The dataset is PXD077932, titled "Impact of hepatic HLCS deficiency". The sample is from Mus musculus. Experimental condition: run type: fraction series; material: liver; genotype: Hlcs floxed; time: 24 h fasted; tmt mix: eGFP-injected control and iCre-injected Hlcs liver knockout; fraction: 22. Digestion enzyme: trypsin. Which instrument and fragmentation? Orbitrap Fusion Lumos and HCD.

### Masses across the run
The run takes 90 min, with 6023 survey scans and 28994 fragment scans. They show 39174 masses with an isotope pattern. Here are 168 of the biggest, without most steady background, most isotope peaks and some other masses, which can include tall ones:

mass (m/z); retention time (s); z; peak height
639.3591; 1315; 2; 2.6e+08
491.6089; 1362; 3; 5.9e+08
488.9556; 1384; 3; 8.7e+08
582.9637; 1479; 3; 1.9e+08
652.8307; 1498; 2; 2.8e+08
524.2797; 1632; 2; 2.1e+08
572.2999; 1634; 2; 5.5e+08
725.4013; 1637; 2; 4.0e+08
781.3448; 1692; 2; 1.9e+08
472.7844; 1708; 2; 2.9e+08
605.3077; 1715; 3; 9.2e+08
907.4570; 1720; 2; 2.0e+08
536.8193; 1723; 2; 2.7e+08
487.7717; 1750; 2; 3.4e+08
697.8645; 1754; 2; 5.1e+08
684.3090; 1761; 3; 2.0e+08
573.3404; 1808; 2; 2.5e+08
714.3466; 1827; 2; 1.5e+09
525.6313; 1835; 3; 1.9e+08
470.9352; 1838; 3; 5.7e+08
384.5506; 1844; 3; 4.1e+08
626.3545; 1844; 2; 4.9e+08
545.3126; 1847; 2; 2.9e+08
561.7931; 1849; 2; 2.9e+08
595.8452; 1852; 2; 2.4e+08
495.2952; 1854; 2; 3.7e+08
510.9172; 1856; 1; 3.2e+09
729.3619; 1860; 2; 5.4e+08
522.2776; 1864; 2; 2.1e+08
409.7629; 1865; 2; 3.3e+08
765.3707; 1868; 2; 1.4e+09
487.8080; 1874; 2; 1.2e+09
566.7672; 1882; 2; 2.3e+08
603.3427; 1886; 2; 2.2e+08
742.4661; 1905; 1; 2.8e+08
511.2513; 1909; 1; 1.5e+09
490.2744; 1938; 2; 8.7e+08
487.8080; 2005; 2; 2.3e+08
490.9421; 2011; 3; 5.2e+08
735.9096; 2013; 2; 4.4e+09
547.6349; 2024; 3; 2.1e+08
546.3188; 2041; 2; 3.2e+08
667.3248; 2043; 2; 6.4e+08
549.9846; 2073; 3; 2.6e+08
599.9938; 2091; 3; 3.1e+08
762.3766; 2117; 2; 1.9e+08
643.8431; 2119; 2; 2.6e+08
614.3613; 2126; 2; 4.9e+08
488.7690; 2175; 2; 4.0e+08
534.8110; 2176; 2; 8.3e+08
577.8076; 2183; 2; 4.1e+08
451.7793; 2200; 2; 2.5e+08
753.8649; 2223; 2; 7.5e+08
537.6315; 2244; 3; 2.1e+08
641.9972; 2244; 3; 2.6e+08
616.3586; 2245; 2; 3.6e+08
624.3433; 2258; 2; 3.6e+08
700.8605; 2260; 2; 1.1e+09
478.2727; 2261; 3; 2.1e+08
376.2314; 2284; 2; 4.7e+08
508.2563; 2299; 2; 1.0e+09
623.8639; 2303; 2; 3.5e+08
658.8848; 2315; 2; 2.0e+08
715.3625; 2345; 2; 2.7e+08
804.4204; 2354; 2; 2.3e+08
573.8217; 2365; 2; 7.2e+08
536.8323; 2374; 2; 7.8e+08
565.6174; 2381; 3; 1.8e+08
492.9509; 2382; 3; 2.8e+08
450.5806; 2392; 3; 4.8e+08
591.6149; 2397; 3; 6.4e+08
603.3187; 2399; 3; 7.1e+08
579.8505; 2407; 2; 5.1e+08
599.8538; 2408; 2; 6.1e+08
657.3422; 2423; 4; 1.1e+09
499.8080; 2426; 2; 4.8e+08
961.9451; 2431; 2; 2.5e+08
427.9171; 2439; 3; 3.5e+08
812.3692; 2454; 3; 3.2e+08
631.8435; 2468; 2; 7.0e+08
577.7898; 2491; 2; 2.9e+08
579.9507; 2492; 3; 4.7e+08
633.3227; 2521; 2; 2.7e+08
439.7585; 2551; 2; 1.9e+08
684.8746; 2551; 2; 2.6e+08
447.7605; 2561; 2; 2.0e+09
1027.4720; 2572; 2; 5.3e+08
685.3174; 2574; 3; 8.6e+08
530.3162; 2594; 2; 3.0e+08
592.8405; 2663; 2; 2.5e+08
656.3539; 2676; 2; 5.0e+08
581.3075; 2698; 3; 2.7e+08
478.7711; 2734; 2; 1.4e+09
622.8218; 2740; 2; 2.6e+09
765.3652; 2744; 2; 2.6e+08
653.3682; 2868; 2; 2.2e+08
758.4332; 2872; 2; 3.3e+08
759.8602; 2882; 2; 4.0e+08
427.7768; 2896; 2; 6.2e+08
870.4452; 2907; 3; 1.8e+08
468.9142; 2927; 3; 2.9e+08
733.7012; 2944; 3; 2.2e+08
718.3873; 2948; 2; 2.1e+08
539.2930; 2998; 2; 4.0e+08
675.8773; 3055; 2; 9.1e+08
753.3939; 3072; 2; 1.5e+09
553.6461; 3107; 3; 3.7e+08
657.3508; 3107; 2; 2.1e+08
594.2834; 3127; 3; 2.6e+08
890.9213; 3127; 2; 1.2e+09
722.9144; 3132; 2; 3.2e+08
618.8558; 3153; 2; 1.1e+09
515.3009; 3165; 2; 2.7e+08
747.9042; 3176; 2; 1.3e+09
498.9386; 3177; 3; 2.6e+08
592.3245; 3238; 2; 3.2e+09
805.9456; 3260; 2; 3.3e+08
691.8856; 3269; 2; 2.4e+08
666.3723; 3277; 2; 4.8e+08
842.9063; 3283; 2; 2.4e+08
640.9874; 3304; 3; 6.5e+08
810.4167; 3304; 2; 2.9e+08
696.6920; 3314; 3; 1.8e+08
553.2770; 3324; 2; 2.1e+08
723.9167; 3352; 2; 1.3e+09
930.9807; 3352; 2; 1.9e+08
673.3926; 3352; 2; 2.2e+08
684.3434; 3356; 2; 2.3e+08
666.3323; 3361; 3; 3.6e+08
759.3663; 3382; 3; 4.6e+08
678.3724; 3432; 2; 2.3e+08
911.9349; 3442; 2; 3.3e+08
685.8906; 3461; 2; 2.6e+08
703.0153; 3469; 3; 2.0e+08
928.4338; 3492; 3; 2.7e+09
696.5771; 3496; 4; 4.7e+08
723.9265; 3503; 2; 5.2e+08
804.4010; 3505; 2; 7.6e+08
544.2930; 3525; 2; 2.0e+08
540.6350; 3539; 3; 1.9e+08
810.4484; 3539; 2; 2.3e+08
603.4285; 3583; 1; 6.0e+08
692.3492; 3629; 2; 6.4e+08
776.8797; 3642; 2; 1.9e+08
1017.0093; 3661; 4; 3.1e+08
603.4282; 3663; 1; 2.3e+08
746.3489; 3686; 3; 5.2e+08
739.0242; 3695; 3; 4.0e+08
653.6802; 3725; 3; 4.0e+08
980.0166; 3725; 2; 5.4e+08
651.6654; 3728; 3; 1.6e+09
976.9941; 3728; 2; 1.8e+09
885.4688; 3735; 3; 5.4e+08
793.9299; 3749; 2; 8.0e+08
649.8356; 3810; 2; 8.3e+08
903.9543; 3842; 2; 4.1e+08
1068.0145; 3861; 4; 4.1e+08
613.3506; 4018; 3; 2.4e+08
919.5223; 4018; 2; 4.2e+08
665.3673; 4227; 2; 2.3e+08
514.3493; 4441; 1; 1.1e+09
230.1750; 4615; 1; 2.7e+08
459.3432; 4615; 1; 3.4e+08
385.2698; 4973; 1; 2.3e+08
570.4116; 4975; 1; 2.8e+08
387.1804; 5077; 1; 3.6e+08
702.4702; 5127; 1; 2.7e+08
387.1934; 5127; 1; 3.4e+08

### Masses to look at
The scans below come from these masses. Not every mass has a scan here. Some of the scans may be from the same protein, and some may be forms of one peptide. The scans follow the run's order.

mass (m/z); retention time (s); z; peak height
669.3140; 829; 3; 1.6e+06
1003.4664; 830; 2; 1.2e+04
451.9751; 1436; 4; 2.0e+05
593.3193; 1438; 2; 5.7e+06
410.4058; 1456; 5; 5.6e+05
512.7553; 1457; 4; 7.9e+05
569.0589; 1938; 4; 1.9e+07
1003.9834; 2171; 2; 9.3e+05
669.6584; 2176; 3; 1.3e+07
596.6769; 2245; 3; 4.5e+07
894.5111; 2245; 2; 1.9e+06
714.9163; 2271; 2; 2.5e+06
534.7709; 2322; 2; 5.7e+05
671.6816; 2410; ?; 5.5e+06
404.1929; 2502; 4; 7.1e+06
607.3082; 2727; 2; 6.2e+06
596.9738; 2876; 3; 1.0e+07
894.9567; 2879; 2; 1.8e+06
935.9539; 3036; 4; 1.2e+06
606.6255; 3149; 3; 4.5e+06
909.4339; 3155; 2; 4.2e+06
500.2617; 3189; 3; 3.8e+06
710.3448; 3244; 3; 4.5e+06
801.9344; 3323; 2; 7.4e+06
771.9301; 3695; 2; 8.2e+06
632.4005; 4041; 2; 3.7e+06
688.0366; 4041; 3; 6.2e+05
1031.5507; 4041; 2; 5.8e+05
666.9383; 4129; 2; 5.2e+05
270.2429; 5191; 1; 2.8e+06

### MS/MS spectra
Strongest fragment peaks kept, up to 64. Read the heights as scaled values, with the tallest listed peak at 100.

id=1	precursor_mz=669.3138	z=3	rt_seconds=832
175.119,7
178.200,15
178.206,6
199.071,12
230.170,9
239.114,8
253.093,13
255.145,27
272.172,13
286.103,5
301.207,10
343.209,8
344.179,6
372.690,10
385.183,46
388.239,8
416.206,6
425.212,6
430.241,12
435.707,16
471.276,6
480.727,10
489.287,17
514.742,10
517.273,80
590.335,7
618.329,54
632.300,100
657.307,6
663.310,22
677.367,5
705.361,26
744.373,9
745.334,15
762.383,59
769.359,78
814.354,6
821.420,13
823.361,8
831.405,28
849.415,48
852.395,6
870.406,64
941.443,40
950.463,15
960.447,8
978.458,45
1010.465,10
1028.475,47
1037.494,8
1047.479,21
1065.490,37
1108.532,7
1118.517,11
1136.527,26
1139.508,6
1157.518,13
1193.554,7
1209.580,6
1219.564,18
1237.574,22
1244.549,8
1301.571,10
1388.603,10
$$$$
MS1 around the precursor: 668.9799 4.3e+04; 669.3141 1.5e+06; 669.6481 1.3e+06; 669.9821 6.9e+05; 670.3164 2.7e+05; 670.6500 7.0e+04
Fragment assignments: 175.119 -> y1; 230.170 -> cleaved tag; 239.114 -> int. TH; 253.093 -> int. HD; 255.145 -> y2-NH3; 272.172 -> y2; 301.207 -> b1; 343.209 -> y3; 385.183 -> y7++; 388.239 -> b2; 430.241 -> y4; 435.707 -> y8++; 471.276 -> b3-H2O; 489.287 -> b3; 514.742 -> y10++; 517.273 -> y5; 590.335 -> a4; 618.329 -> b4; 632.300 -> y6; 663.310 -> p-H2O+++; 677.367 -> a5; 705.361 -> b5; 744.373 -> b6-H2O; 745.334 -> b13++; 762.383 -> b6; 769.359 -> y7; 821.420 -> a7; 823.361 -> b15-H2O++; 831.405 -> b7-H2O; 849.415 -> b7; 852.395 -> y8-H2O; 870.406 -> y8; 941.443 -> y9; 950.463 -> a8; 960.447 -> b8-H2O; 978.458 -> b8; 1010.465 -> y10-H2O; 1028.475 -> y10; 1037.494 -> a9; 1047.479 -> b9-H2O; 1065.490 -> b9; 1108.532 -> a10; 1118.517 -> b10-H2O; 1136.527 -> b10; 1139.508 -> y11-H2O; 1157.518 -> y11; 1209.580 -> a11; 1219.564 -> b11-H2O; 1237.574 -> b11; 1244.549 -> y12; 1301.571 -> y13; 1388.603 -> y14
Call: [TMT6plex]-ASTESGSESATHDSSAPR [0.99]
Source protein: Small ribosomal subunit protein bS1m (Mrps28, Q9CY16)

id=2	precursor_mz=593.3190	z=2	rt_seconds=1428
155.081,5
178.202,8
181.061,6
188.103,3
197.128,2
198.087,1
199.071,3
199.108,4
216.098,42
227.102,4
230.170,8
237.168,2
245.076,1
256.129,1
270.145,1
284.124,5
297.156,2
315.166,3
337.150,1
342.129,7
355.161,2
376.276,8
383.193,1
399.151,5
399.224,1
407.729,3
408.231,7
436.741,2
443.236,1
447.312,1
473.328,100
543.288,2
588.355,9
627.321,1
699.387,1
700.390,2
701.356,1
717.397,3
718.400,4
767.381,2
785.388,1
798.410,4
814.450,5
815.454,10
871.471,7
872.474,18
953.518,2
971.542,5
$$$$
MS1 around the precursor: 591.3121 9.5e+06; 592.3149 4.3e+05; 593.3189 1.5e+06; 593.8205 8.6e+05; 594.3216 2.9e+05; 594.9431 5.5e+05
Fragment assignments: 155.081 -> int. GP; 188.103 -> a2; 198.087 -> b2-H2O; 199.071 -> b2-NH3; 199.108 -> int. PE-CO; 216.098 -> b2; 227.102 -> int. PE; 230.170 -> cleaved tag; 245.076 -> int. ED; 284.124 -> int. GPE; 297.156 -> b3-H2O; 315.166 -> b3; 342.129 -> int. PED; 355.161 -> b4-NH3; 376.276 -> y1; 383.193 -> int. VGPE; 399.151 -> int. GPED; 407.729 -> y5++; 473.328 -> y2; 588.355 -> y3; 699.387 -> y4-H2O; 717.397 -> y4; 814.450 -> y5; 871.471 -> y6; 953.518 -> y7-NH3
Call: SQVGPEDPK[TMT6plex] [0.99]
Source protein: Opioid growth factor receptor (Ogfr, Q99PG2)

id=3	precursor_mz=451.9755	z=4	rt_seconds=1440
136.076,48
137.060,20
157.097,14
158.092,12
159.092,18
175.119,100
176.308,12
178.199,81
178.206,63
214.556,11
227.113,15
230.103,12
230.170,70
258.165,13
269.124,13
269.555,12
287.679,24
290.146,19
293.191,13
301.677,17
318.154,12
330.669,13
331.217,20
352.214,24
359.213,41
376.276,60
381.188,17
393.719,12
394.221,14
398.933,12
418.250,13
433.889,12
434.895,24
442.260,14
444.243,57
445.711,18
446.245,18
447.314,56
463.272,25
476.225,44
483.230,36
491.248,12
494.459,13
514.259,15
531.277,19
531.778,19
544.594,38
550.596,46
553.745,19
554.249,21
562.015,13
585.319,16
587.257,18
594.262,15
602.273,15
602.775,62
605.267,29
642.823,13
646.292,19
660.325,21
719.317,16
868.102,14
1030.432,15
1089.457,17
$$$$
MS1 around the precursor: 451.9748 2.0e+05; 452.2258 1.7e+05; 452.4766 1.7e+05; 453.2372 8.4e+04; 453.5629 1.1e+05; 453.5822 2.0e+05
Fragment assignments: 158.092 -> y1-NH3; 159.092 -> Imm-W; 175.119 -> y1; 230.103 -> y3-NH3++; 230.170 -> cleaved tag; 290.146 -> y2; 301.677 -> b3++; 331.217 -> a1; 359.213 -> b1; 381.188 -> y5++; 393.719 -> b5++; 418.250 -> a2; 445.711 -> y6++; 446.245 -> b2; 476.225 -> y3; 553.745 -> y8++; 554.249 -> y8++ M+1; 585.319 -> b3-NH3; 587.257 -> y4-H2O; 602.273 -> y9++; 605.267 -> y4; 1089.457 -> y8-NH3
Call: [TMT6plex]-ESRPSEEREWDR [0.99]
Source protein: Eukaryotic translation initiation factor 3 subunit A (Eif3a, P23116)

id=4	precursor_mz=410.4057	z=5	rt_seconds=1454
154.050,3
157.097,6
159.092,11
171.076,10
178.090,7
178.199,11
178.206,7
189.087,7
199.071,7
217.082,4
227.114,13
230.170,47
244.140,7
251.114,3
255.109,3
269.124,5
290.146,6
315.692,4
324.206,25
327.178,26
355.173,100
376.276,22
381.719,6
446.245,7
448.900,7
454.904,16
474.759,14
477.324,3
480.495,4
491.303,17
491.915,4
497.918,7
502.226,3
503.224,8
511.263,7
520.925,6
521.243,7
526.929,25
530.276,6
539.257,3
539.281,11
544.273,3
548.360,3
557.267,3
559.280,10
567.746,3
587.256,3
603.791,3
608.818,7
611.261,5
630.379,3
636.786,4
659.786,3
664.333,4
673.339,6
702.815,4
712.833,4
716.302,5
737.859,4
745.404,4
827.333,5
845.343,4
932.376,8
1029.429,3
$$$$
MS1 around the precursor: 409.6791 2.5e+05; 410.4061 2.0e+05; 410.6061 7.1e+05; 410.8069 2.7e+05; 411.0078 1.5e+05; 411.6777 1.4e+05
Fragment assignments: 159.092 -> Imm-W; 178.090 -> b3-H2O++; 189.087 -> a2; 199.071 -> b2-H2O; 217.082 -> b2; 230.170 -> cleaved tag; 244.140 -> int. SR; 315.692 -> y3-NH3++; 324.206 -> y3++; 355.173 -> b3-H2O; 376.276 -> y1; 381.719 -> y4++; 454.904 -> y8+++; 474.759 -> y5++; 491.303 -> y2; 497.918 -> y9+++; 502.226 -> int. SEER; 526.929 -> y10+++; 530.276 -> y6-H2O++; 539.257 -> b5-H2O; 539.281 -> y6++; 557.267 -> b5; 559.280 -> y11+++; 587.256 -> int. REWD; 608.818 -> y7-NH3++; 630.379 -> y3-NH3; 673.339 -> y8-NH3++; 737.859 -> y9-NH3++; 745.404 -> y4-NH3
Call: ESRPSEEREWDRDK[TMT6plex] [0.99]
Source protein: Eukaryotic translation initiation factor 3 subunit A (Eif3a, P23116)

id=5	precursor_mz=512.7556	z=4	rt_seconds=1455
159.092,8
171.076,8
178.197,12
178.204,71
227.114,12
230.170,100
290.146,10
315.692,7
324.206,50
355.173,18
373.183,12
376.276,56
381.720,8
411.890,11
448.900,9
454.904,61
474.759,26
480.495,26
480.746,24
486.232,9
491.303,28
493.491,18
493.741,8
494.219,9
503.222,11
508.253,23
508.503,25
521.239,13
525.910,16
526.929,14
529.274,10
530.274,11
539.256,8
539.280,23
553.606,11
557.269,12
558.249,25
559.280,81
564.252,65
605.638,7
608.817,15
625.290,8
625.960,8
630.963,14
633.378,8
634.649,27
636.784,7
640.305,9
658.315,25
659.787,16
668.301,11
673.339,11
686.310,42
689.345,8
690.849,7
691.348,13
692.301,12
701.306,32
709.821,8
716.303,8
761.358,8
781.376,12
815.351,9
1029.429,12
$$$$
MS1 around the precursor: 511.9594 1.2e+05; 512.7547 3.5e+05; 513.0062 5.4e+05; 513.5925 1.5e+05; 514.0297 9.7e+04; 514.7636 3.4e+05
Same neutral mass as scan 4, at another charge and at about the same time. The peaks in common include scan 4's y2, y3++, y4++, y5++, y6++, y8+++, y10+++ and y11+++.
Fragment assignments: 159.092 -> Imm-W; 230.170 -> cleaved tag; 315.692 -> y3-NH3++; 324.206 -> y3++; 355.173 -> b3-H2O; 373.183 -> b3; 376.276 -> y1; 381.720 -> y4++; 411.890 -> y7+++; 454.904 -> y8+++; 474.759 -> y5++; 480.495 -> y13++++; 480.746 -> y13++++ M+1; 486.232 -> b8++; 491.303 -> y2; 508.253 -> p-H2O++++; 508.503 -> p-NH3++++; 526.929 -> y10+++; 529.274 -> a5; 530.274 -> y6-H2O++; 539.256 -> b5-H2O; 539.280 -> y6++; 557.269 -> b5; 558.249 -> b13+++; 559.280 -> y11+++; 608.817 -> y7-NH3++; 658.315 -> a6; 668.301 -> b6-H2O; 673.339 -> y8-NH3++; 686.310 -> b6; 692.301 -> b11-H2O++; 701.306 -> b11++; 781.376 -> y10-NH3++; 815.351 -> b7
Call: ESRPSEEREWDRDK[TMT6plex] [0.99]
Source protein: Eukaryotic translation initiation factor 3 subunit A (Eif3a, P23116)

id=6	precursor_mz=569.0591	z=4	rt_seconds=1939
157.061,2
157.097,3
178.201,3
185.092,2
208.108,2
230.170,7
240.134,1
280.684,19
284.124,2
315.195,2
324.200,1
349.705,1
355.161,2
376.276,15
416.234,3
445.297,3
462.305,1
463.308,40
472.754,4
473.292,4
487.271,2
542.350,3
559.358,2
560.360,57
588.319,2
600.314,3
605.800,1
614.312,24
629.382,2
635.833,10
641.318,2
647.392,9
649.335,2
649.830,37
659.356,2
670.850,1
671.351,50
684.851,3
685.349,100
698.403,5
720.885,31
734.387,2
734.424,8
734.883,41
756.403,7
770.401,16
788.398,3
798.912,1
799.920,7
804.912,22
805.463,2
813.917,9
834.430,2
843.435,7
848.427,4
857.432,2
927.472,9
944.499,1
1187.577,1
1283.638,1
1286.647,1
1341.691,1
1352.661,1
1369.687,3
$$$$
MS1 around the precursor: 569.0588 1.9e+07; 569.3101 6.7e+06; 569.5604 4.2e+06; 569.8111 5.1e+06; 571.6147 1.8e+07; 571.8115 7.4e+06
Fragment assignments: 157.097 -> int. SP-CO; 185.092 -> int. SP; 230.170 -> cleaved tag; 280.684 -> y3++; 284.124 -> int. PGE; 315.195 -> y4-H2O++; 324.200 -> y4++; 355.161 -> int. PGEA; 376.276 -> y1; 416.234 -> b2; 445.297 -> y2-H2O; 463.308 -> y2; 472.754 -> b7++; 487.271 -> b3; 542.350 -> y3-H2O; 560.360 -> y3; 588.319 -> b4; 605.800 -> b10-NH3++; 614.312 -> b10++; 629.382 -> y4-H2O; 641.318 -> b11-NH3++; 647.392 -> y4; 649.830 -> b11++; 659.356 -> b5; 685.349 -> b12++; 734.424 -> y5; 734.883 -> b13++; 770.401 -> b14++; 788.398 -> b6; 804.912 -> b15-H2O++; 805.463 -> y6; 813.917 -> b15++; 848.427 -> b16-H2O++; 857.432 -> b16++; 927.472 -> b7-NH3; 944.499 -> b7; 1341.691 -> a12; 1352.661 -> b12-NH3; 1369.687 -> b12
Call: [TMT6plex]-GEATAERPGEAAVASSPSK[TMT6plex] [0.99]
Source protein: Myristoylated alanine-rich C-kinase substrate (Marcks, P26645)

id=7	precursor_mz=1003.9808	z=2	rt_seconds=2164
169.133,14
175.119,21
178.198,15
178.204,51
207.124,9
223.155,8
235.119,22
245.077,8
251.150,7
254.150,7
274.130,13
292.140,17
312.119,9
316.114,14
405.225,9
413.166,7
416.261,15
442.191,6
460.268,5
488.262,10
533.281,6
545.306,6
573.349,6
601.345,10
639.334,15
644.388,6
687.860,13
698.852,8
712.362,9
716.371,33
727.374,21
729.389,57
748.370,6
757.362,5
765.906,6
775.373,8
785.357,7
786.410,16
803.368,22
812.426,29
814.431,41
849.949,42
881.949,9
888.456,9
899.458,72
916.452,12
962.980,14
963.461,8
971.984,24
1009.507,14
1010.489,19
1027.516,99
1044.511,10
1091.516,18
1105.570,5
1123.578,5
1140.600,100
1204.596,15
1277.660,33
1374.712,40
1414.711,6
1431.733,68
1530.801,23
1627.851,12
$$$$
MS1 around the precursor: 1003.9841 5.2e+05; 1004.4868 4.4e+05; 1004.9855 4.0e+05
Fragment assignments: 175.119 -> y1; 245.077 -> b2; 316.114 -> b3; 413.166 -> b4; 416.261 -> y3; 545.306 -> y4; 712.362 -> y6-NH3; 716.371 -> y13-CH4SO++; 729.389 -> y6; 748.370 -> y13++; 775.373 -> a8; 785.357 -> b8-H2O; 803.368 -> b8; 812.426 -> y7-CH4SO; 849.949 -> y16-CH4SO++; 881.949 -> y16++; 888.456 -> a9; 899.458 -> y8-CH4SO; 916.452 -> b9; 963.461 -> y8; 971.984 -> p-CH4SO++; 1027.516 -> y9-CH4SO; 1044.511 -> b10; 1091.516 -> y9; 1140.600 -> y10-CH4SO; 1204.596 -> y10; 1277.660 -> y11-CH4SO; 1374.712 -> y12-CH4SO; 1431.733 -> y13-CH4SO; 1530.801 -> y14-CH4SO; 1627.851 -> y15-CH4SO
Call: EDAPVGPHLQSM[Oxidation]PSEQIR [0.99]
Source protein: Eukaryotic translation initiation factor 3 subunit A (Eif3a, P23116)

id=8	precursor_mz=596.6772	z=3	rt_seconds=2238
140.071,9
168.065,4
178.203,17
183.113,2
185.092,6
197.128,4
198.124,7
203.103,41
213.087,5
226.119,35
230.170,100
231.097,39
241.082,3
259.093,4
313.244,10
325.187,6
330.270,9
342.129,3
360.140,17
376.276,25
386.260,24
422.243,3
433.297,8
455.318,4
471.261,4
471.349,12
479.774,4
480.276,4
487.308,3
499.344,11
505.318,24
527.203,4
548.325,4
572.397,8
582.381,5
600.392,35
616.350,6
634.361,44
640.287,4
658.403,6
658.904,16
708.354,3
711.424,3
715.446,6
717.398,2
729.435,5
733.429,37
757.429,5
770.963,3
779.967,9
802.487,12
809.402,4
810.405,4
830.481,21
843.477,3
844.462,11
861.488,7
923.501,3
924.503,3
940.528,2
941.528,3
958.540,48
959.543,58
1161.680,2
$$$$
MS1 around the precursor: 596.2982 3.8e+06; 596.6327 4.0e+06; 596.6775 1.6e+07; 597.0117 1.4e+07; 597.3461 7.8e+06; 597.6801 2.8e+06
Fragment assignments: 198.124 -> int. PQ-CO; 203.103 -> a2; 213.087 -> b2-H2O; 226.119 -> int. PQ; 230.170 -> cleaved tag; 231.097 -> b2; 241.082 -> int. EE-H2O; 259.093 -> int. EE; 325.187 -> int. PQV; 342.129 -> b3-H2O; 360.140 -> b3; 376.276 -> y1; 422.243 -> y5-H2O++; 455.318 -> int. K[TMT6plex]P; 471.261 -> y6-NH3++; 471.349 -> int. LK[TMT6plex]; 479.774 -> y6++; 480.276 -> y6++ M+1; 487.308 -> y2-H2O; 505.318 -> y2; 582.381 -> int. ELK[TMT6plex]-H2O; 600.392 -> int. ELK[TMT6plex]; 616.350 -> y3-H2O; 634.361 -> y3; 658.403 -> y7++; 729.435 -> int. EELK[TMT6plex]; 733.429 -> y4; 802.487 -> a5; 830.481 -> b5; 843.477 -> y5-H2O; 844.462 -> y5-NH3; 861.488 -> y5; 940.528 -> y6-H2O; 941.528 -> y6-H2O M+1; 958.540 -> y6; 959.543 -> y6 M+1
Call: TEELK[TMT6plex]PQVEEK[TMT6plex] [0.99]
Source protein: Ras GTPase-activating protein-binding protein 2 (G3bp2, P97379)

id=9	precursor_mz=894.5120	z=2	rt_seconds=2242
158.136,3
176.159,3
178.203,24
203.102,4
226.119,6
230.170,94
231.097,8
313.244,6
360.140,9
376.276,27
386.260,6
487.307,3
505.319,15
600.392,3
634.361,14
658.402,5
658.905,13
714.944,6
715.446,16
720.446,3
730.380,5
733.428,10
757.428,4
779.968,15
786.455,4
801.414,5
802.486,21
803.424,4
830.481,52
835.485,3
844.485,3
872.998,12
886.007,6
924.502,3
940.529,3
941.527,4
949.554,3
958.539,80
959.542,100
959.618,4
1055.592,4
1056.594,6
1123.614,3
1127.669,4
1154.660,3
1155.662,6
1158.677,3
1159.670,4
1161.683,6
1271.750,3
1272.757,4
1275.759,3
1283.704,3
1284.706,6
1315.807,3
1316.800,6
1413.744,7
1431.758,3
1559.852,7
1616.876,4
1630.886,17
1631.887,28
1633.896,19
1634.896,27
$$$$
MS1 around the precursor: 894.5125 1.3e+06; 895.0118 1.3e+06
Same neutral mass as scan 8, at another charge and at about the same time. Shared peaks include that scan's b3, b5, y1, y2, y3, y4, y6 and y7++.
Fragment assignments: 203.102 -> a2; 230.170 -> cleaved tag; 231.097 -> b2; 360.140 -> b3; 376.276 -> y1; 487.307 -> y2-H2O; 505.319 -> y2; 600.392 -> int. ELK[TMT6plex]; 634.361 -> y3; 658.402 -> y7++; 714.944 -> y8++; 733.428 -> y4; 802.486 -> a5; 830.481 -> b5; 940.529 -> y6-H2O; 958.539 -> y6; 1055.592 -> b7; 1154.660 -> b8; 1283.704 -> b9; 1315.807 -> y7
Call: TEELK[TMT6plex]PQVEEK[TMT6plex] [0.99]
Source protein: Ras GTPase-activating protein-binding protein 2 (G3bp2, P97379)

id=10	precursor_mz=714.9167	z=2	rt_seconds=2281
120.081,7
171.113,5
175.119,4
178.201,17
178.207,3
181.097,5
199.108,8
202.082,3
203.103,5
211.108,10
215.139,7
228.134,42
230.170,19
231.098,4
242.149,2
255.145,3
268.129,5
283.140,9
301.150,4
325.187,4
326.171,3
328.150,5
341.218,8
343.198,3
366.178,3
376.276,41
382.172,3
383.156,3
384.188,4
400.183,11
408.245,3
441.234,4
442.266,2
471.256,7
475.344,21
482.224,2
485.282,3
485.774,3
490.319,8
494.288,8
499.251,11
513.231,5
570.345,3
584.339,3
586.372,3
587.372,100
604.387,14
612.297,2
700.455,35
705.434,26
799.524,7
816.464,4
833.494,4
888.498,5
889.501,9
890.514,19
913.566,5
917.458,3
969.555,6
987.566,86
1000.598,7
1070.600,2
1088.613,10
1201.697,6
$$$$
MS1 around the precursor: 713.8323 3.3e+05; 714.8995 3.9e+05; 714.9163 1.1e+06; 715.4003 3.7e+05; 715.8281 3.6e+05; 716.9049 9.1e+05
Fragment assignments: 171.113 -> int. TP-CO; 181.097 -> int. TP-H2O; 199.108 -> int. TP; 203.103 -> int. TE-CO; 211.108 -> b2-NH3; 215.139 -> int. LT; 228.134 -> b2; 230.170 -> cleaved tag; 231.098 -> int. TE; 242.149 -> int. QL; 283.140 -> int. PGQ; 325.187 -> int. QLT-H2O; 341.218 -> b3; 343.198 -> int. QLT; 376.276 -> y1; 384.188 -> int. TPGQ; 408.245 -> y5-H2O++; 442.266 -> b4; 475.344 -> y2; 485.282 -> y7-H2O++; 485.774 -> y7-NH3++; 494.288 -> y7++; 513.231 -> int. PGQTE; 586.372 -> y3-H2O; 604.387 -> y3; 612.297 -> int. PGQTEV; 705.434 -> y4; 816.464 -> y5-NH3; 833.494 -> y5; 890.514 -> y6; 969.555 -> y7-H2O; 987.566 -> y7; 1070.600 -> y8-H2O; 1088.613 -> y8; 1201.697 -> y9
Call: VQLTPGQTEVK[TMT6plex] [0.99]
Source protein: E3 ubiquitin-protein ligase UBR4 (Ubr4, A2AN08)

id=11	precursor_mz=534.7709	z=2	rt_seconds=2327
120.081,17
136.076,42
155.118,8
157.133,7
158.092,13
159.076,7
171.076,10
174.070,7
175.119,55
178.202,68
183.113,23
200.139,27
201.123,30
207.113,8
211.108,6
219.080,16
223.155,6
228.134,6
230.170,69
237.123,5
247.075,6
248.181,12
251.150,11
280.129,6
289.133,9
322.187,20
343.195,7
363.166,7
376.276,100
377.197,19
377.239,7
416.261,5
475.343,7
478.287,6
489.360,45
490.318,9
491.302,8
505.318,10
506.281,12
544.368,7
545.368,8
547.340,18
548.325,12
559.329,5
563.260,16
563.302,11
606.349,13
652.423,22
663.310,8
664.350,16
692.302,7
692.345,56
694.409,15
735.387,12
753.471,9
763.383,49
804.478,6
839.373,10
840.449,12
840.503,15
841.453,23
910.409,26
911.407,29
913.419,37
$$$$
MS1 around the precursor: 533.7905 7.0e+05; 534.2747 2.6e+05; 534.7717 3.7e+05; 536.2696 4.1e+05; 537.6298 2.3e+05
Fragment assignments: 120.081 -> Imm-F; 158.092 -> y1-NH3; 175.119 -> y1; 230.170 -> cleaved tag; 289.133 -> y2-NH3; 377.197 -> y3; 377.239 -> b1; 478.287 -> a2; 506.281 -> b2; 563.260 -> y5; 563.302 -> b3; 664.350 -> a4; 692.302 -> y6; 692.345 -> b4; 735.387 -> a5; 763.383 -> b5
Call: [TMT6plex]-FEGEAMR [0.99]
Source protein: Thialysine N-epsilon-acetyltransferase (Sat2, Q6P8J2)

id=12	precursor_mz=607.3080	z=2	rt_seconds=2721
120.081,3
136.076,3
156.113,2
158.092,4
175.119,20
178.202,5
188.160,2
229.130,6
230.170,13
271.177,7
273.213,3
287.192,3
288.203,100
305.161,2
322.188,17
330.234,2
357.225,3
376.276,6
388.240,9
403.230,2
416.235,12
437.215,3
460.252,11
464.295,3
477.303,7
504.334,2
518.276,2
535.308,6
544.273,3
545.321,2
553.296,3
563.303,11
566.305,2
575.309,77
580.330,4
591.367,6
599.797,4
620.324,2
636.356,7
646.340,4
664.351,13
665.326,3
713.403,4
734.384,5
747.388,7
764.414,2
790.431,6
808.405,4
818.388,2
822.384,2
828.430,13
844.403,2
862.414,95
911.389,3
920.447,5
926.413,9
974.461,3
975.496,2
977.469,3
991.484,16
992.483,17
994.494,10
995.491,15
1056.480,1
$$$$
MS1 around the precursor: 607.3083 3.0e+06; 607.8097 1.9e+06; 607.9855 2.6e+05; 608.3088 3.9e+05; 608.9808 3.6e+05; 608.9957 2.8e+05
Fragment assignments: 120.081 -> Imm-F; 158.092 -> y1-NH3; 175.119 -> y1; 230.170 -> cleaved tag; 271.177 -> y2-NH3; 287.192 -> b1; 288.203 -> y2; 388.240 -> a2; 403.230 -> y3; 416.235 -> b2; 535.308 -> a3; 563.303 -> b3; 575.309 -> p-CH4SO++; 636.356 -> a4; 646.340 -> b4-H2O; 664.351 -> b4; 734.384 -> y6-CH4SO; 747.388 -> b5-CH4SO; 862.414 -> b6-CH4SO; 926.413 -> b6; 975.496 -> b7-CH4SO
Call: [TMT6plex]-GEFTM[Oxidation]DLR [0.99]
Source protein: Profilin-1 (Pfn1, P62962)

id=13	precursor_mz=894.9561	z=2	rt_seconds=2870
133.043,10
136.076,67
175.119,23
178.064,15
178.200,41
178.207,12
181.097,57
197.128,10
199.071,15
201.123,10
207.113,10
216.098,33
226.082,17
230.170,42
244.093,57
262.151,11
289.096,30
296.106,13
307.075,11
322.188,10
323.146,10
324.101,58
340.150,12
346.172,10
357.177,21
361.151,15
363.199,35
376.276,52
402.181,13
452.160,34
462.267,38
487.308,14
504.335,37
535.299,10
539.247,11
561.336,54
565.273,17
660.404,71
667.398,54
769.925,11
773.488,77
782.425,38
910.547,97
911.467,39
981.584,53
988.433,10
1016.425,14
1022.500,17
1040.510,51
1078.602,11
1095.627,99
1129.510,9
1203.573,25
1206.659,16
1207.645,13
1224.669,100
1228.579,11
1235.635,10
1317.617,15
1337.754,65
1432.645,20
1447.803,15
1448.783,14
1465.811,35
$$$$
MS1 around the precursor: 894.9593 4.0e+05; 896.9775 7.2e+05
Fragment assignments: 133.043 -> Imm-C(cam); 136.076 -> Imm-Y; 175.119 -> y1; 201.123 -> int. VT; 216.098 -> int. EN-CO; 226.082 -> int. EN-H2O; 244.093 -> int. EN; 262.151 -> y2; 289.096 -> int. C[Carbamidomethyl]Q; 296.106 -> a2; 322.188 -> int. AHL; 323.146 -> int. NAH; 324.101 -> b2; 346.172 -> y3-NH3; 357.177 -> int. LEN; 363.199 -> y3; 402.181 -> int. C[Carbamidomethyl]QL; 452.160 -> b3; 462.267 -> y4; 561.336 -> y5; 660.404 -> y6; 773.488 -> y7; 910.547 -> y8; 981.584 -> y9; 988.433 -> a8; 1016.425 -> b8; 1078.602 -> y10-NH3; 1095.627 -> y10; 1129.510 -> b9; 1206.659 -> y11-H2O; 1207.645 -> y11-NH3; 1224.669 -> y11; 1228.579 -> b10; 1337.754 -> y12; 1447.803 -> y13-H2O; 1448.783 -> y13-NH3; 1465.811 -> y13
Call: YC[Carbamidomethyl]QLENAHLVVVTSR [0.99]
Source protein: Asialoglycoprotein receptor 1 (Asgr1, P34927)

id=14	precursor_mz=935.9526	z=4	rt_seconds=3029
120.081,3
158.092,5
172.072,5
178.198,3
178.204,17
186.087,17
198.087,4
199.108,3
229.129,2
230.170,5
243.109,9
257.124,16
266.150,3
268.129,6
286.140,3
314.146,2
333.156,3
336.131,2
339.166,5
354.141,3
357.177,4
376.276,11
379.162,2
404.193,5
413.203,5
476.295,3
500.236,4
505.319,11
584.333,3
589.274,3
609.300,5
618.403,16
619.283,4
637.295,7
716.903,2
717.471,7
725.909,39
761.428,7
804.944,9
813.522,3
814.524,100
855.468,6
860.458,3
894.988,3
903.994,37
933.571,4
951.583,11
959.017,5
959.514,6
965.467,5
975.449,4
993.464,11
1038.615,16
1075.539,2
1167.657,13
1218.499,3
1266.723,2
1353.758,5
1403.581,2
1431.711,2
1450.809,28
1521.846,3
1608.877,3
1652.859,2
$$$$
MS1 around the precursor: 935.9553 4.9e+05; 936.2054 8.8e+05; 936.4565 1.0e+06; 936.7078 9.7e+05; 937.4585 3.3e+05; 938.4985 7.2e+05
Fragment assignments: 120.081 -> Imm-F; 158.092 -> a2; 172.072 -> int. GN; 186.087 -> b2; 199.108 -> int. PT; 229.129 -> a3; 230.170 -> cleaved tag; 243.109 -> int. GAN; 257.124 -> b3; 268.129 -> int. PTS-H2O; 286.140 -> int. PTS; 314.146 -> int. NAQ; 333.156 -> int. FGQ; 336.131 -> int. ESH-H2O; 354.141 -> int. ESH; 357.177 -> int. PTSA; 376.276 -> y1; 404.193 -> b4; 413.203 -> int. PSVE; 476.295 -> y6++; 500.236 -> int. PSVES; 505.319 -> y2; 584.333 -> y8++; 589.274 -> b6; 618.403 -> y3; 637.295 -> int. PSVESH; 716.903 -> y11-H2O++; 717.471 -> y4; 725.909 -> y11++; 761.428 -> y12++; 804.944 -> y13++; 814.524 -> y5; 855.468 -> y14++; 894.988 -> y15-H2O++; 903.994 -> y15++; 933.571 -> y6-H2O; 951.583 -> y6; 959.017 -> y16-H2O++; 959.514 -> y16-NH3++; 1038.615 -> y7; 1167.657 -> y8; 1266.723 -> y9; 1353.758 -> y10; 1431.711 -> y26-H2O++; 1450.809 -> y11; 1521.846 -> y12; 1608.877 -> y13
Call: NAAFGQSGGANSDSNSVGNAQPTSAPSVESHPVLEK[TMT6plex] [0.99]
Source protein: YTH domain-containing family protein 1 (Ythdf1, P59326)

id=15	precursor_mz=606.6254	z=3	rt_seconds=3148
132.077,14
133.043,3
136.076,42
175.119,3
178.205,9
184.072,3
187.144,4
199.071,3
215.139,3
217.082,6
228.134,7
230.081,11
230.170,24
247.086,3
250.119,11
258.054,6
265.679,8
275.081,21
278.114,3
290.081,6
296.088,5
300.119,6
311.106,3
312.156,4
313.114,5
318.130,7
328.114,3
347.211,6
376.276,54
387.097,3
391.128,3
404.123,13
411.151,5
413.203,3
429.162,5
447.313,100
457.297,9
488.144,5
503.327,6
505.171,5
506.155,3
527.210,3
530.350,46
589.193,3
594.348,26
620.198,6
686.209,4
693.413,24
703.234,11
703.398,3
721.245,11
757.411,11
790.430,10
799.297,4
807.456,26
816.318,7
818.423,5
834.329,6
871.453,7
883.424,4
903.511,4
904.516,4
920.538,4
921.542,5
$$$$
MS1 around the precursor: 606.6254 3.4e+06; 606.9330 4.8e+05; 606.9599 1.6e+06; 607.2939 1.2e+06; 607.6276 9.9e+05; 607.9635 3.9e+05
Fragment assignments: 133.043 -> Imm-C(cam); 136.076 -> Imm-Y; 187.144 -> int. TL-CO; 199.071 -> int. TD-H2O; 215.139 -> int. TL; 217.082 -> int. TD; 228.134 -> int. IN; 230.170 -> cleaved tag; 247.086 -> a2; 250.119 -> int. NY-CO; 258.054 -> b2-NH3; 275.081 -> b2; 278.114 -> int. NY; 290.081 -> int. C[Carbamidomethyl]E; 300.119 -> int. TDT-H2O; 311.106 -> int. YM[Oxidation]; 318.130 -> int. TDT; 376.276 -> y1; 387.097 -> b3-NH3; 391.128 -> int. C[Carbamidomethyl]ET; 404.123 -> b3; 447.313 -> y2; 488.144 -> b4-NH3; 505.171 -> b4; 506.155 -> int. C[Carbamidomethyl]ETD; 530.350 -> y3-CH4SO; 594.348 -> y3; 620.198 -> b5; 693.413 -> y4-CH4SO; 703.234 -> b6-H2O; 721.245 -> b6; 757.411 -> y4; 807.456 -> y5-CH4SO; 816.318 -> b7-H2O; 834.329 -> b7; 871.453 -> y5; 920.538 -> y6-CH4SO; 921.542 -> y6-CH4SO M+1
Call: NC[Carbamidomethyl]ETDTLINYM[Oxidation]AK[TMT6plex] [0.99]
Source protein: SEC24 homolog C, COPII coat complex component (Sec24c, G3X972)

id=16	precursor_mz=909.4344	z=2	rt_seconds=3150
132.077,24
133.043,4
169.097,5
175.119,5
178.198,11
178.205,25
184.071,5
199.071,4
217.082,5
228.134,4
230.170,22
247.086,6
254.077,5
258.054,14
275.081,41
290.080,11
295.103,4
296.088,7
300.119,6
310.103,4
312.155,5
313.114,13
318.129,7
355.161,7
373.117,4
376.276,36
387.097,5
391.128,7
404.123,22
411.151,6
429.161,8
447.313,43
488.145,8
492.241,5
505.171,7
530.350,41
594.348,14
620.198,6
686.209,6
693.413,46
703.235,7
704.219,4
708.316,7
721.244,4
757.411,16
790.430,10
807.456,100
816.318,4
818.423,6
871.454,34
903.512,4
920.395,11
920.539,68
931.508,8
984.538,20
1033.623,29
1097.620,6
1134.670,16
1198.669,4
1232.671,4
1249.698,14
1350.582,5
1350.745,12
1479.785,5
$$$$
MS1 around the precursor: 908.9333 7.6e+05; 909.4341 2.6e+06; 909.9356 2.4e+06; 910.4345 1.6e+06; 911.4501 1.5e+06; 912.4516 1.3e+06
Same neutral mass as scan 15, in a different charge state and at about the same time. Shared peaks include that scan's b4, b5, b6, y1, y2, y3, y4 and y5.
Fragment assignments: 133.043 -> Imm-C(cam); 230.170 -> cleaved tag; 247.086 -> a2; 258.054 -> b2-NH3; 275.081 -> b2; 300.119 -> int. TDT-H2O; 318.129 -> int. TDT; 373.117 -> int. C[Carbamidomethyl]ET-H2O; 376.276 -> y1; 387.097 -> b3-NH3; 391.128 -> int. C[Carbamidomethyl]ET; 404.123 -> b3; 447.313 -> y2; 488.145 -> b4-NH3; 505.171 -> b4; 530.350 -> y3-CH4SO; 594.348 -> y3; 620.198 -> b5; 693.413 -> y4-CH4SO; 703.235 -> b6-H2O; 704.219 -> b6-NH3; 721.244 -> b6; 757.411 -> y4; 807.456 -> y5-CH4SO; 816.318 -> b7-H2O; 871.454 -> y5; 920.539 -> y6-CH4SO; 984.538 -> y6; 1033.623 -> y7-CH4SO; 1097.620 -> y7; 1134.670 -> y8-CH4SO; 1198.669 -> y8; 1249.698 -> y9-CH4SO; 1350.745 -> y10-CH4SO; 1479.785 -> y11-CH4SO
Call: NC[Carbamidomethyl]ETDTLINYM[Oxidation]AK[TMT6plex] [0.99]
Source protein: SEC24 homolog C, COPII coat complex component (Sec24c, G3X972)

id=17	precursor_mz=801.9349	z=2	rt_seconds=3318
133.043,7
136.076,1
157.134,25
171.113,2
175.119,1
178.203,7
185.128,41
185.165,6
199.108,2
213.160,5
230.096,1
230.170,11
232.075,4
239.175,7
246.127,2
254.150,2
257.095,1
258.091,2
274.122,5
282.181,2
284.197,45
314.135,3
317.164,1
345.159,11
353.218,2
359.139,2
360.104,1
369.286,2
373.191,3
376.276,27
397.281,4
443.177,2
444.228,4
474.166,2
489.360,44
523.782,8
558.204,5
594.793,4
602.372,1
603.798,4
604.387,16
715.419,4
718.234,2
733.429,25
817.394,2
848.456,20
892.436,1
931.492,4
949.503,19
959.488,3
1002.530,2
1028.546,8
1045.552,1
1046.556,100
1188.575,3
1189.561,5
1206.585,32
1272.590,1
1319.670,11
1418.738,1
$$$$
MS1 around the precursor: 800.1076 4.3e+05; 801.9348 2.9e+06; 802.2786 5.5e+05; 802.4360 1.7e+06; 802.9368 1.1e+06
Fragment assignments: 133.043 -> Imm-C(cam); 157.134 -> a2; 171.113 -> int. PT-CO; 185.128 -> b2; 185.165 -> int. IV-CO; 199.108 -> int. PT; 213.160 -> int. IV; 230.096 -> int. C[Carbamidomethyl]P-CO; 230.170 -> cleaved tag; 246.127 -> int. IC[Carbamidomethyl]-CO; 258.091 -> int. C[Carbamidomethyl]P; 274.122 -> int. IC[Carbamidomethyl]; 284.197 -> b3; 314.135 -> int. PTD; 359.139 -> int. C[Carbamidomethyl]PT; 360.104 -> int. DED; 369.286 -> a4; 373.191 -> int. VIC[Carbamidomethyl]; 376.276 -> y1; 397.281 -> b4; 443.177 -> int. PTDE; 474.166 -> int. C[Carbamidomethyl]PTD; 489.360 -> y2; 523.782 -> y7++; 558.204 -> int. PTDED; 594.793 -> y8-H2O++; 603.798 -> y8++; 604.387 -> y3; 715.419 -> y4-H2O; 733.429 -> y4; 848.456 -> y5; 931.492 -> y6-H2O; 949.503 -> y6; 1028.546 -> y7-H2O; 1046.556 -> y7; 1188.575 -> y8-H2O; 1189.561 -> y8-NH3; 1206.585 -> y8; 1319.670 -> y9; 1418.738 -> y10
Call: AIVIC[Carbamidomethyl]PTDEDLK[TMT6plex] [0.99]
Source protein: Heterogeneous nuclear ribonucleoprotein U-like protein 1 (Hnrnpul1, Q8VDM6)

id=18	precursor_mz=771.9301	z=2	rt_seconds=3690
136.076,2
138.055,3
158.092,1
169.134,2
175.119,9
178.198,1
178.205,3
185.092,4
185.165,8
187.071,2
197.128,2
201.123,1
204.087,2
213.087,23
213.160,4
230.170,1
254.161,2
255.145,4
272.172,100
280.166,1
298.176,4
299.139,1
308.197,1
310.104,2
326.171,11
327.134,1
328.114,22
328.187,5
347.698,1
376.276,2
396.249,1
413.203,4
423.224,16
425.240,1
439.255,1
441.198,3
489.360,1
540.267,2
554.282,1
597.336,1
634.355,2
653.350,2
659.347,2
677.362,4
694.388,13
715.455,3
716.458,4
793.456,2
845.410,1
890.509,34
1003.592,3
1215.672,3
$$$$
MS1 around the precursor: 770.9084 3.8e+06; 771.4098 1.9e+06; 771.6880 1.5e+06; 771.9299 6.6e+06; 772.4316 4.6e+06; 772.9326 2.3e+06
Fragment assignments: 158.092 -> y1-NH3; 169.134 -> int. PV-CO; 175.119 -> y1; 185.092 -> int. DP-CO; 185.165 -> a2; 197.128 -> int. PV; 213.087 -> int. DP; 213.160 -> b2; 254.161 -> y2-H2O; 255.145 -> y2-NH3; 272.172 -> y2; 308.197 -> int. PPI; 326.171 -> int. PDI; 328.114 -> int. DPD; 328.187 -> b3; 423.224 -> int. PDIP; 425.240 -> b4; 441.198 -> int. DPDI; 540.267 -> b5; 597.336 -> y5; 653.350 -> b6; 677.362 -> y6-NH3; 694.388 -> y6; 793.456 -> y7; 890.509 -> y8; 1003.592 -> y9; 1215.672 -> y11
Call: LVDPDIPVPPIDPR [0.99]
Source protein: 7-alpha-hydroxycholest-4-en-3-one 12-alpha-hydroxylase (Cyp8b1, O88962)

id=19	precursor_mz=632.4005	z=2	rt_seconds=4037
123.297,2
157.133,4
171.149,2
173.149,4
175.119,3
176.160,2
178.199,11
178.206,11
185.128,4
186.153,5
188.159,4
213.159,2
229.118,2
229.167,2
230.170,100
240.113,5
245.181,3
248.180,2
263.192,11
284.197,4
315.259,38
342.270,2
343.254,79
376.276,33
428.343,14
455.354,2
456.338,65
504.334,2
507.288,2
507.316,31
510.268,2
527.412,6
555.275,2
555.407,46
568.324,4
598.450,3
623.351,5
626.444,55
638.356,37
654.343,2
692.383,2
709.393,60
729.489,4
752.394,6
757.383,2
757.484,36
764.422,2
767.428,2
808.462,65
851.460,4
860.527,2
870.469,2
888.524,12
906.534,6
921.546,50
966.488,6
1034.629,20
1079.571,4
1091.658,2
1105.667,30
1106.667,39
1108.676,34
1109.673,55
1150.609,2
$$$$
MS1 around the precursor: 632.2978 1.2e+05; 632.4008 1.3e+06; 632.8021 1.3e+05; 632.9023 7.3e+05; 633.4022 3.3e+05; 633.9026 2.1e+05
Fragment assignments: 213.159 -> int. IV; 230.170 -> cleaved tag; 284.197 -> int. IVA; 315.259 -> a1; 343.254 -> b1; 376.276 -> y1; 428.343 -> a2; 456.338 -> b2; 507.316 -> y2; 527.412 -> a3; 555.407 -> b3; 598.450 -> a4; 626.444 -> b4; 638.356 -> y3; 709.393 -> y4; 729.489 -> a5; 757.484 -> b5; 808.462 -> y5; 860.527 -> a6; 888.524 -> b6; 921.546 -> y6
Call: [TMT6plex]-LIVAMMK[TMT6plex] [0.99]
Source protein: Annexin A5 (Anxa5, P48036)

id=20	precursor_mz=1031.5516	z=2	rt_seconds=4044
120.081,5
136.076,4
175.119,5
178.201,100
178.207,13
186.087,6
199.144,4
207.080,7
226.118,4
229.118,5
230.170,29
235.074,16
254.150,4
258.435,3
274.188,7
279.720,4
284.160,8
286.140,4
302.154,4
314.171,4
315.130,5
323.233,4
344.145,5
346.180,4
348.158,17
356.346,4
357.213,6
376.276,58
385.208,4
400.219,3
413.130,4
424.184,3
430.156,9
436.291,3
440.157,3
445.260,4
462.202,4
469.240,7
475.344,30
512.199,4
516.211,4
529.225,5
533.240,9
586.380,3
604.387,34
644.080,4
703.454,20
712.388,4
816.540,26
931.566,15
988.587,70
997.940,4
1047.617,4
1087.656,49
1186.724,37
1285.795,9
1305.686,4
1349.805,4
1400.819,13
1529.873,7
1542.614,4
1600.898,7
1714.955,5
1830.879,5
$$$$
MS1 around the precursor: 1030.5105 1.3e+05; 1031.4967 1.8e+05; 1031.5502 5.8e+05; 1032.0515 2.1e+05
Fragment assignments: 186.087 -> int. NA; 199.144 -> int. VV; 207.080 -> a2; 229.118 -> int. DL; 230.170 -> cleaved tag; 235.074 -> b2; 284.160 -> b3-CH4SO; 286.140 -> int. GDL; 314.171 -> int. DVV; 315.130 -> int. NAE; 344.145 -> int. EDV; 348.158 -> b3; 376.276 -> y1; 385.208 -> int. VGDL; 430.156 -> int. NAED; 462.202 -> b4; 469.240 -> b5-CH4SO; 475.344 -> y2; 516.211 -> b5-NH3; 533.240 -> b5; 586.380 -> y3-H2O; 604.387 -> y3; 703.454 -> y4; 816.540 -> y5; 931.566 -> y6; 988.587 -> y7; 1087.656 -> y8; 1186.724 -> y9; 1285.795 -> y10; 1400.819 -> y11; 1529.873 -> y12; 1600.898 -> y13; 1714.955 -> y14
Call: M[Oxidation]SINAEDVVVGDLVEVK[TMT6plex] [0.99]
Source protein: Sodium/potassium-transporting ATPase subunit alpha-1 (Atp1a1, Q8VDN2)

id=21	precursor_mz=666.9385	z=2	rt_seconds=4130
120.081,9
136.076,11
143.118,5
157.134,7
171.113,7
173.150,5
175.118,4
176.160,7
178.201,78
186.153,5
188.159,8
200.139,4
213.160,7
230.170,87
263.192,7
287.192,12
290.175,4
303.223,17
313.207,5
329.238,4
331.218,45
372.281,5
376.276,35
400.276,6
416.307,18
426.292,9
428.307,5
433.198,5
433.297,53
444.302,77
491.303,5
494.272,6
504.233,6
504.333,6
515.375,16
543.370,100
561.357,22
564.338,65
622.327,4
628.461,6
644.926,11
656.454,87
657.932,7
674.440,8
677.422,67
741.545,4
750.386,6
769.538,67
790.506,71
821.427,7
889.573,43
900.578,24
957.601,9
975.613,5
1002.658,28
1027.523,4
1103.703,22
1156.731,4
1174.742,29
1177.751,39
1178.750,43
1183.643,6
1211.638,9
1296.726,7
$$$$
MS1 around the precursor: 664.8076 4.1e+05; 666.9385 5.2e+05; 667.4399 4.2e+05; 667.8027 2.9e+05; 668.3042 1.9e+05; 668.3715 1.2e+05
Fragment assignments: 213.160 -> int. LV; 230.170 -> cleaved tag; 303.223 -> a1; 331.218 -> b1; 376.276 -> y1; 416.307 -> a2; 426.292 -> b2-H2O; 433.297 -> y2; 444.302 -> b2; 515.375 -> a3; 543.370 -> b3; 564.338 -> y3; 628.461 -> a4; 656.454 -> b4; 657.932 -> p-H2O++; 677.422 -> y4; 741.545 -> a5; 769.538 -> b5; 790.506 -> y5; 889.573 -> y6; 900.578 -> b6; 957.601 -> b7; 1002.658 -> y7
Call: [TMT6plex]-TLVLLMGK[TMT6plex] [0.99]
Source protein: Profilin-1 (Pfn1, P62962)

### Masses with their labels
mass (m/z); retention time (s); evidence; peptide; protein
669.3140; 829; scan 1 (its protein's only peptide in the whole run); [TMT6plex]-ASTESGSESATHDSSAPR; Mrps28 (rests on one peptide)
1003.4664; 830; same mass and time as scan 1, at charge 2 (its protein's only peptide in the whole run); [TMT6plex]-ASTESGSESATHDSSAPR; Mrps28 (rests on one peptide)
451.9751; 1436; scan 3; [TMT6plex]-ESRPSEEREWDR; Eif3a
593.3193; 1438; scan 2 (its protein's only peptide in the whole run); SQVGPEDPK[TMT6plex]; Ogfr (rests on one peptide)
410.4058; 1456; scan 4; ESRPSEEREWDRDK[TMT6plex]; Eif3a
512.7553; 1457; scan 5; ESRPSEEREWDRDK[TMT6plex]; Eif3a
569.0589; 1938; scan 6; [TMT6plex]-GEATAERPGEAAVASSPSK[TMT6plex]; Marcks
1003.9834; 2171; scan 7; EDAPVGPHLQSM[Oxidation]PSEQIR; Eif3a
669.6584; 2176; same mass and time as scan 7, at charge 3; EDAPVGPHLQSM[Oxidation]PSEQIR; Eif3a
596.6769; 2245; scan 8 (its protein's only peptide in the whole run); TEELK[TMT6plex]PQVEEK[TMT6plex]; G3bp2 (rests on one peptide)
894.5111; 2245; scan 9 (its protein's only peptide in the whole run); TEELK[TMT6plex]PQVEEK[TMT6plex]; G3bp2 (rests on one peptide)
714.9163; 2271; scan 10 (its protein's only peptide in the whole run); VQLTPGQTEVK[TMT6plex]; Ubr4 (rests on one peptide)
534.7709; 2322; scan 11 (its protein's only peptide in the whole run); [TMT6plex]-FEGEAMR; Sat2 (rests on one peptide)
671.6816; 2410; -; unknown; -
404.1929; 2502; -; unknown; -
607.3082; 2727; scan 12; [TMT6plex]-GEFTM[Oxidation]DLR; Pfn1
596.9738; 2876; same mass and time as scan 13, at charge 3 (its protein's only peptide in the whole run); YC[Carbamidomethyl]QLENAHLVVVTSR; Asgr1 (rests on one peptide)
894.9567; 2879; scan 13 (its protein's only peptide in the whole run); YC[Carbamidomethyl]QLENAHLVVVTSR; Asgr1 (rests on one peptide)
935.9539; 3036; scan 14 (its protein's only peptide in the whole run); NAAFGQSGGANSDSNSVGNAQPTSAPSVESHPVLEK[TMT6plex]; Ythdf1 (rests on one peptide)
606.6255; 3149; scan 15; NC[Carbamidomethyl]ETDTLINYM[Oxidation]AK[TMT6plex]; Sec24c
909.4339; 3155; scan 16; NC[Carbamidomethyl]ETDTLINYM[Oxidation]AK[TMT6plex]; Sec24c
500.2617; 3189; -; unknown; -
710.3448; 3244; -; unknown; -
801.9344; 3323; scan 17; AIVIC[Carbamidomethyl]PTDEDLK[TMT6plex]; Hnrnpul1
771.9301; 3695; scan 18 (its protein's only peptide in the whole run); LVDPDIPVPPIDPR; Cyp8b1 (rests on one peptide)
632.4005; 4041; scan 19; [TMT6plex]-LIVAMMK[TMT6plex]; Anxa5
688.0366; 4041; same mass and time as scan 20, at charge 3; M[Oxidation]SINAEDVVVGDLVEVK[TMT6plex]; Atp1a1
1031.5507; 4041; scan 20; M[Oxidation]SINAEDVVVGDLVEVK[TMT6plex]; Atp1a1
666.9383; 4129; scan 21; [TMT6plex]-TLVLLMGK[TMT6plex]; Pfn1
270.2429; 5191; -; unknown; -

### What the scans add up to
- Scans 3, 4, 5 and 7: 3 peptides of Eukaryotic translation initiation factor 3 subunit A (Eif3a, P23116). These scans cover residues 503-520 and 1155-1168 of its 1344 residues.
- Scans 12 and 21: 2 peptides of Profilin-1 (Pfn1, P62962). These scans cover residues 82-89 and 109-116 of its 140 residues.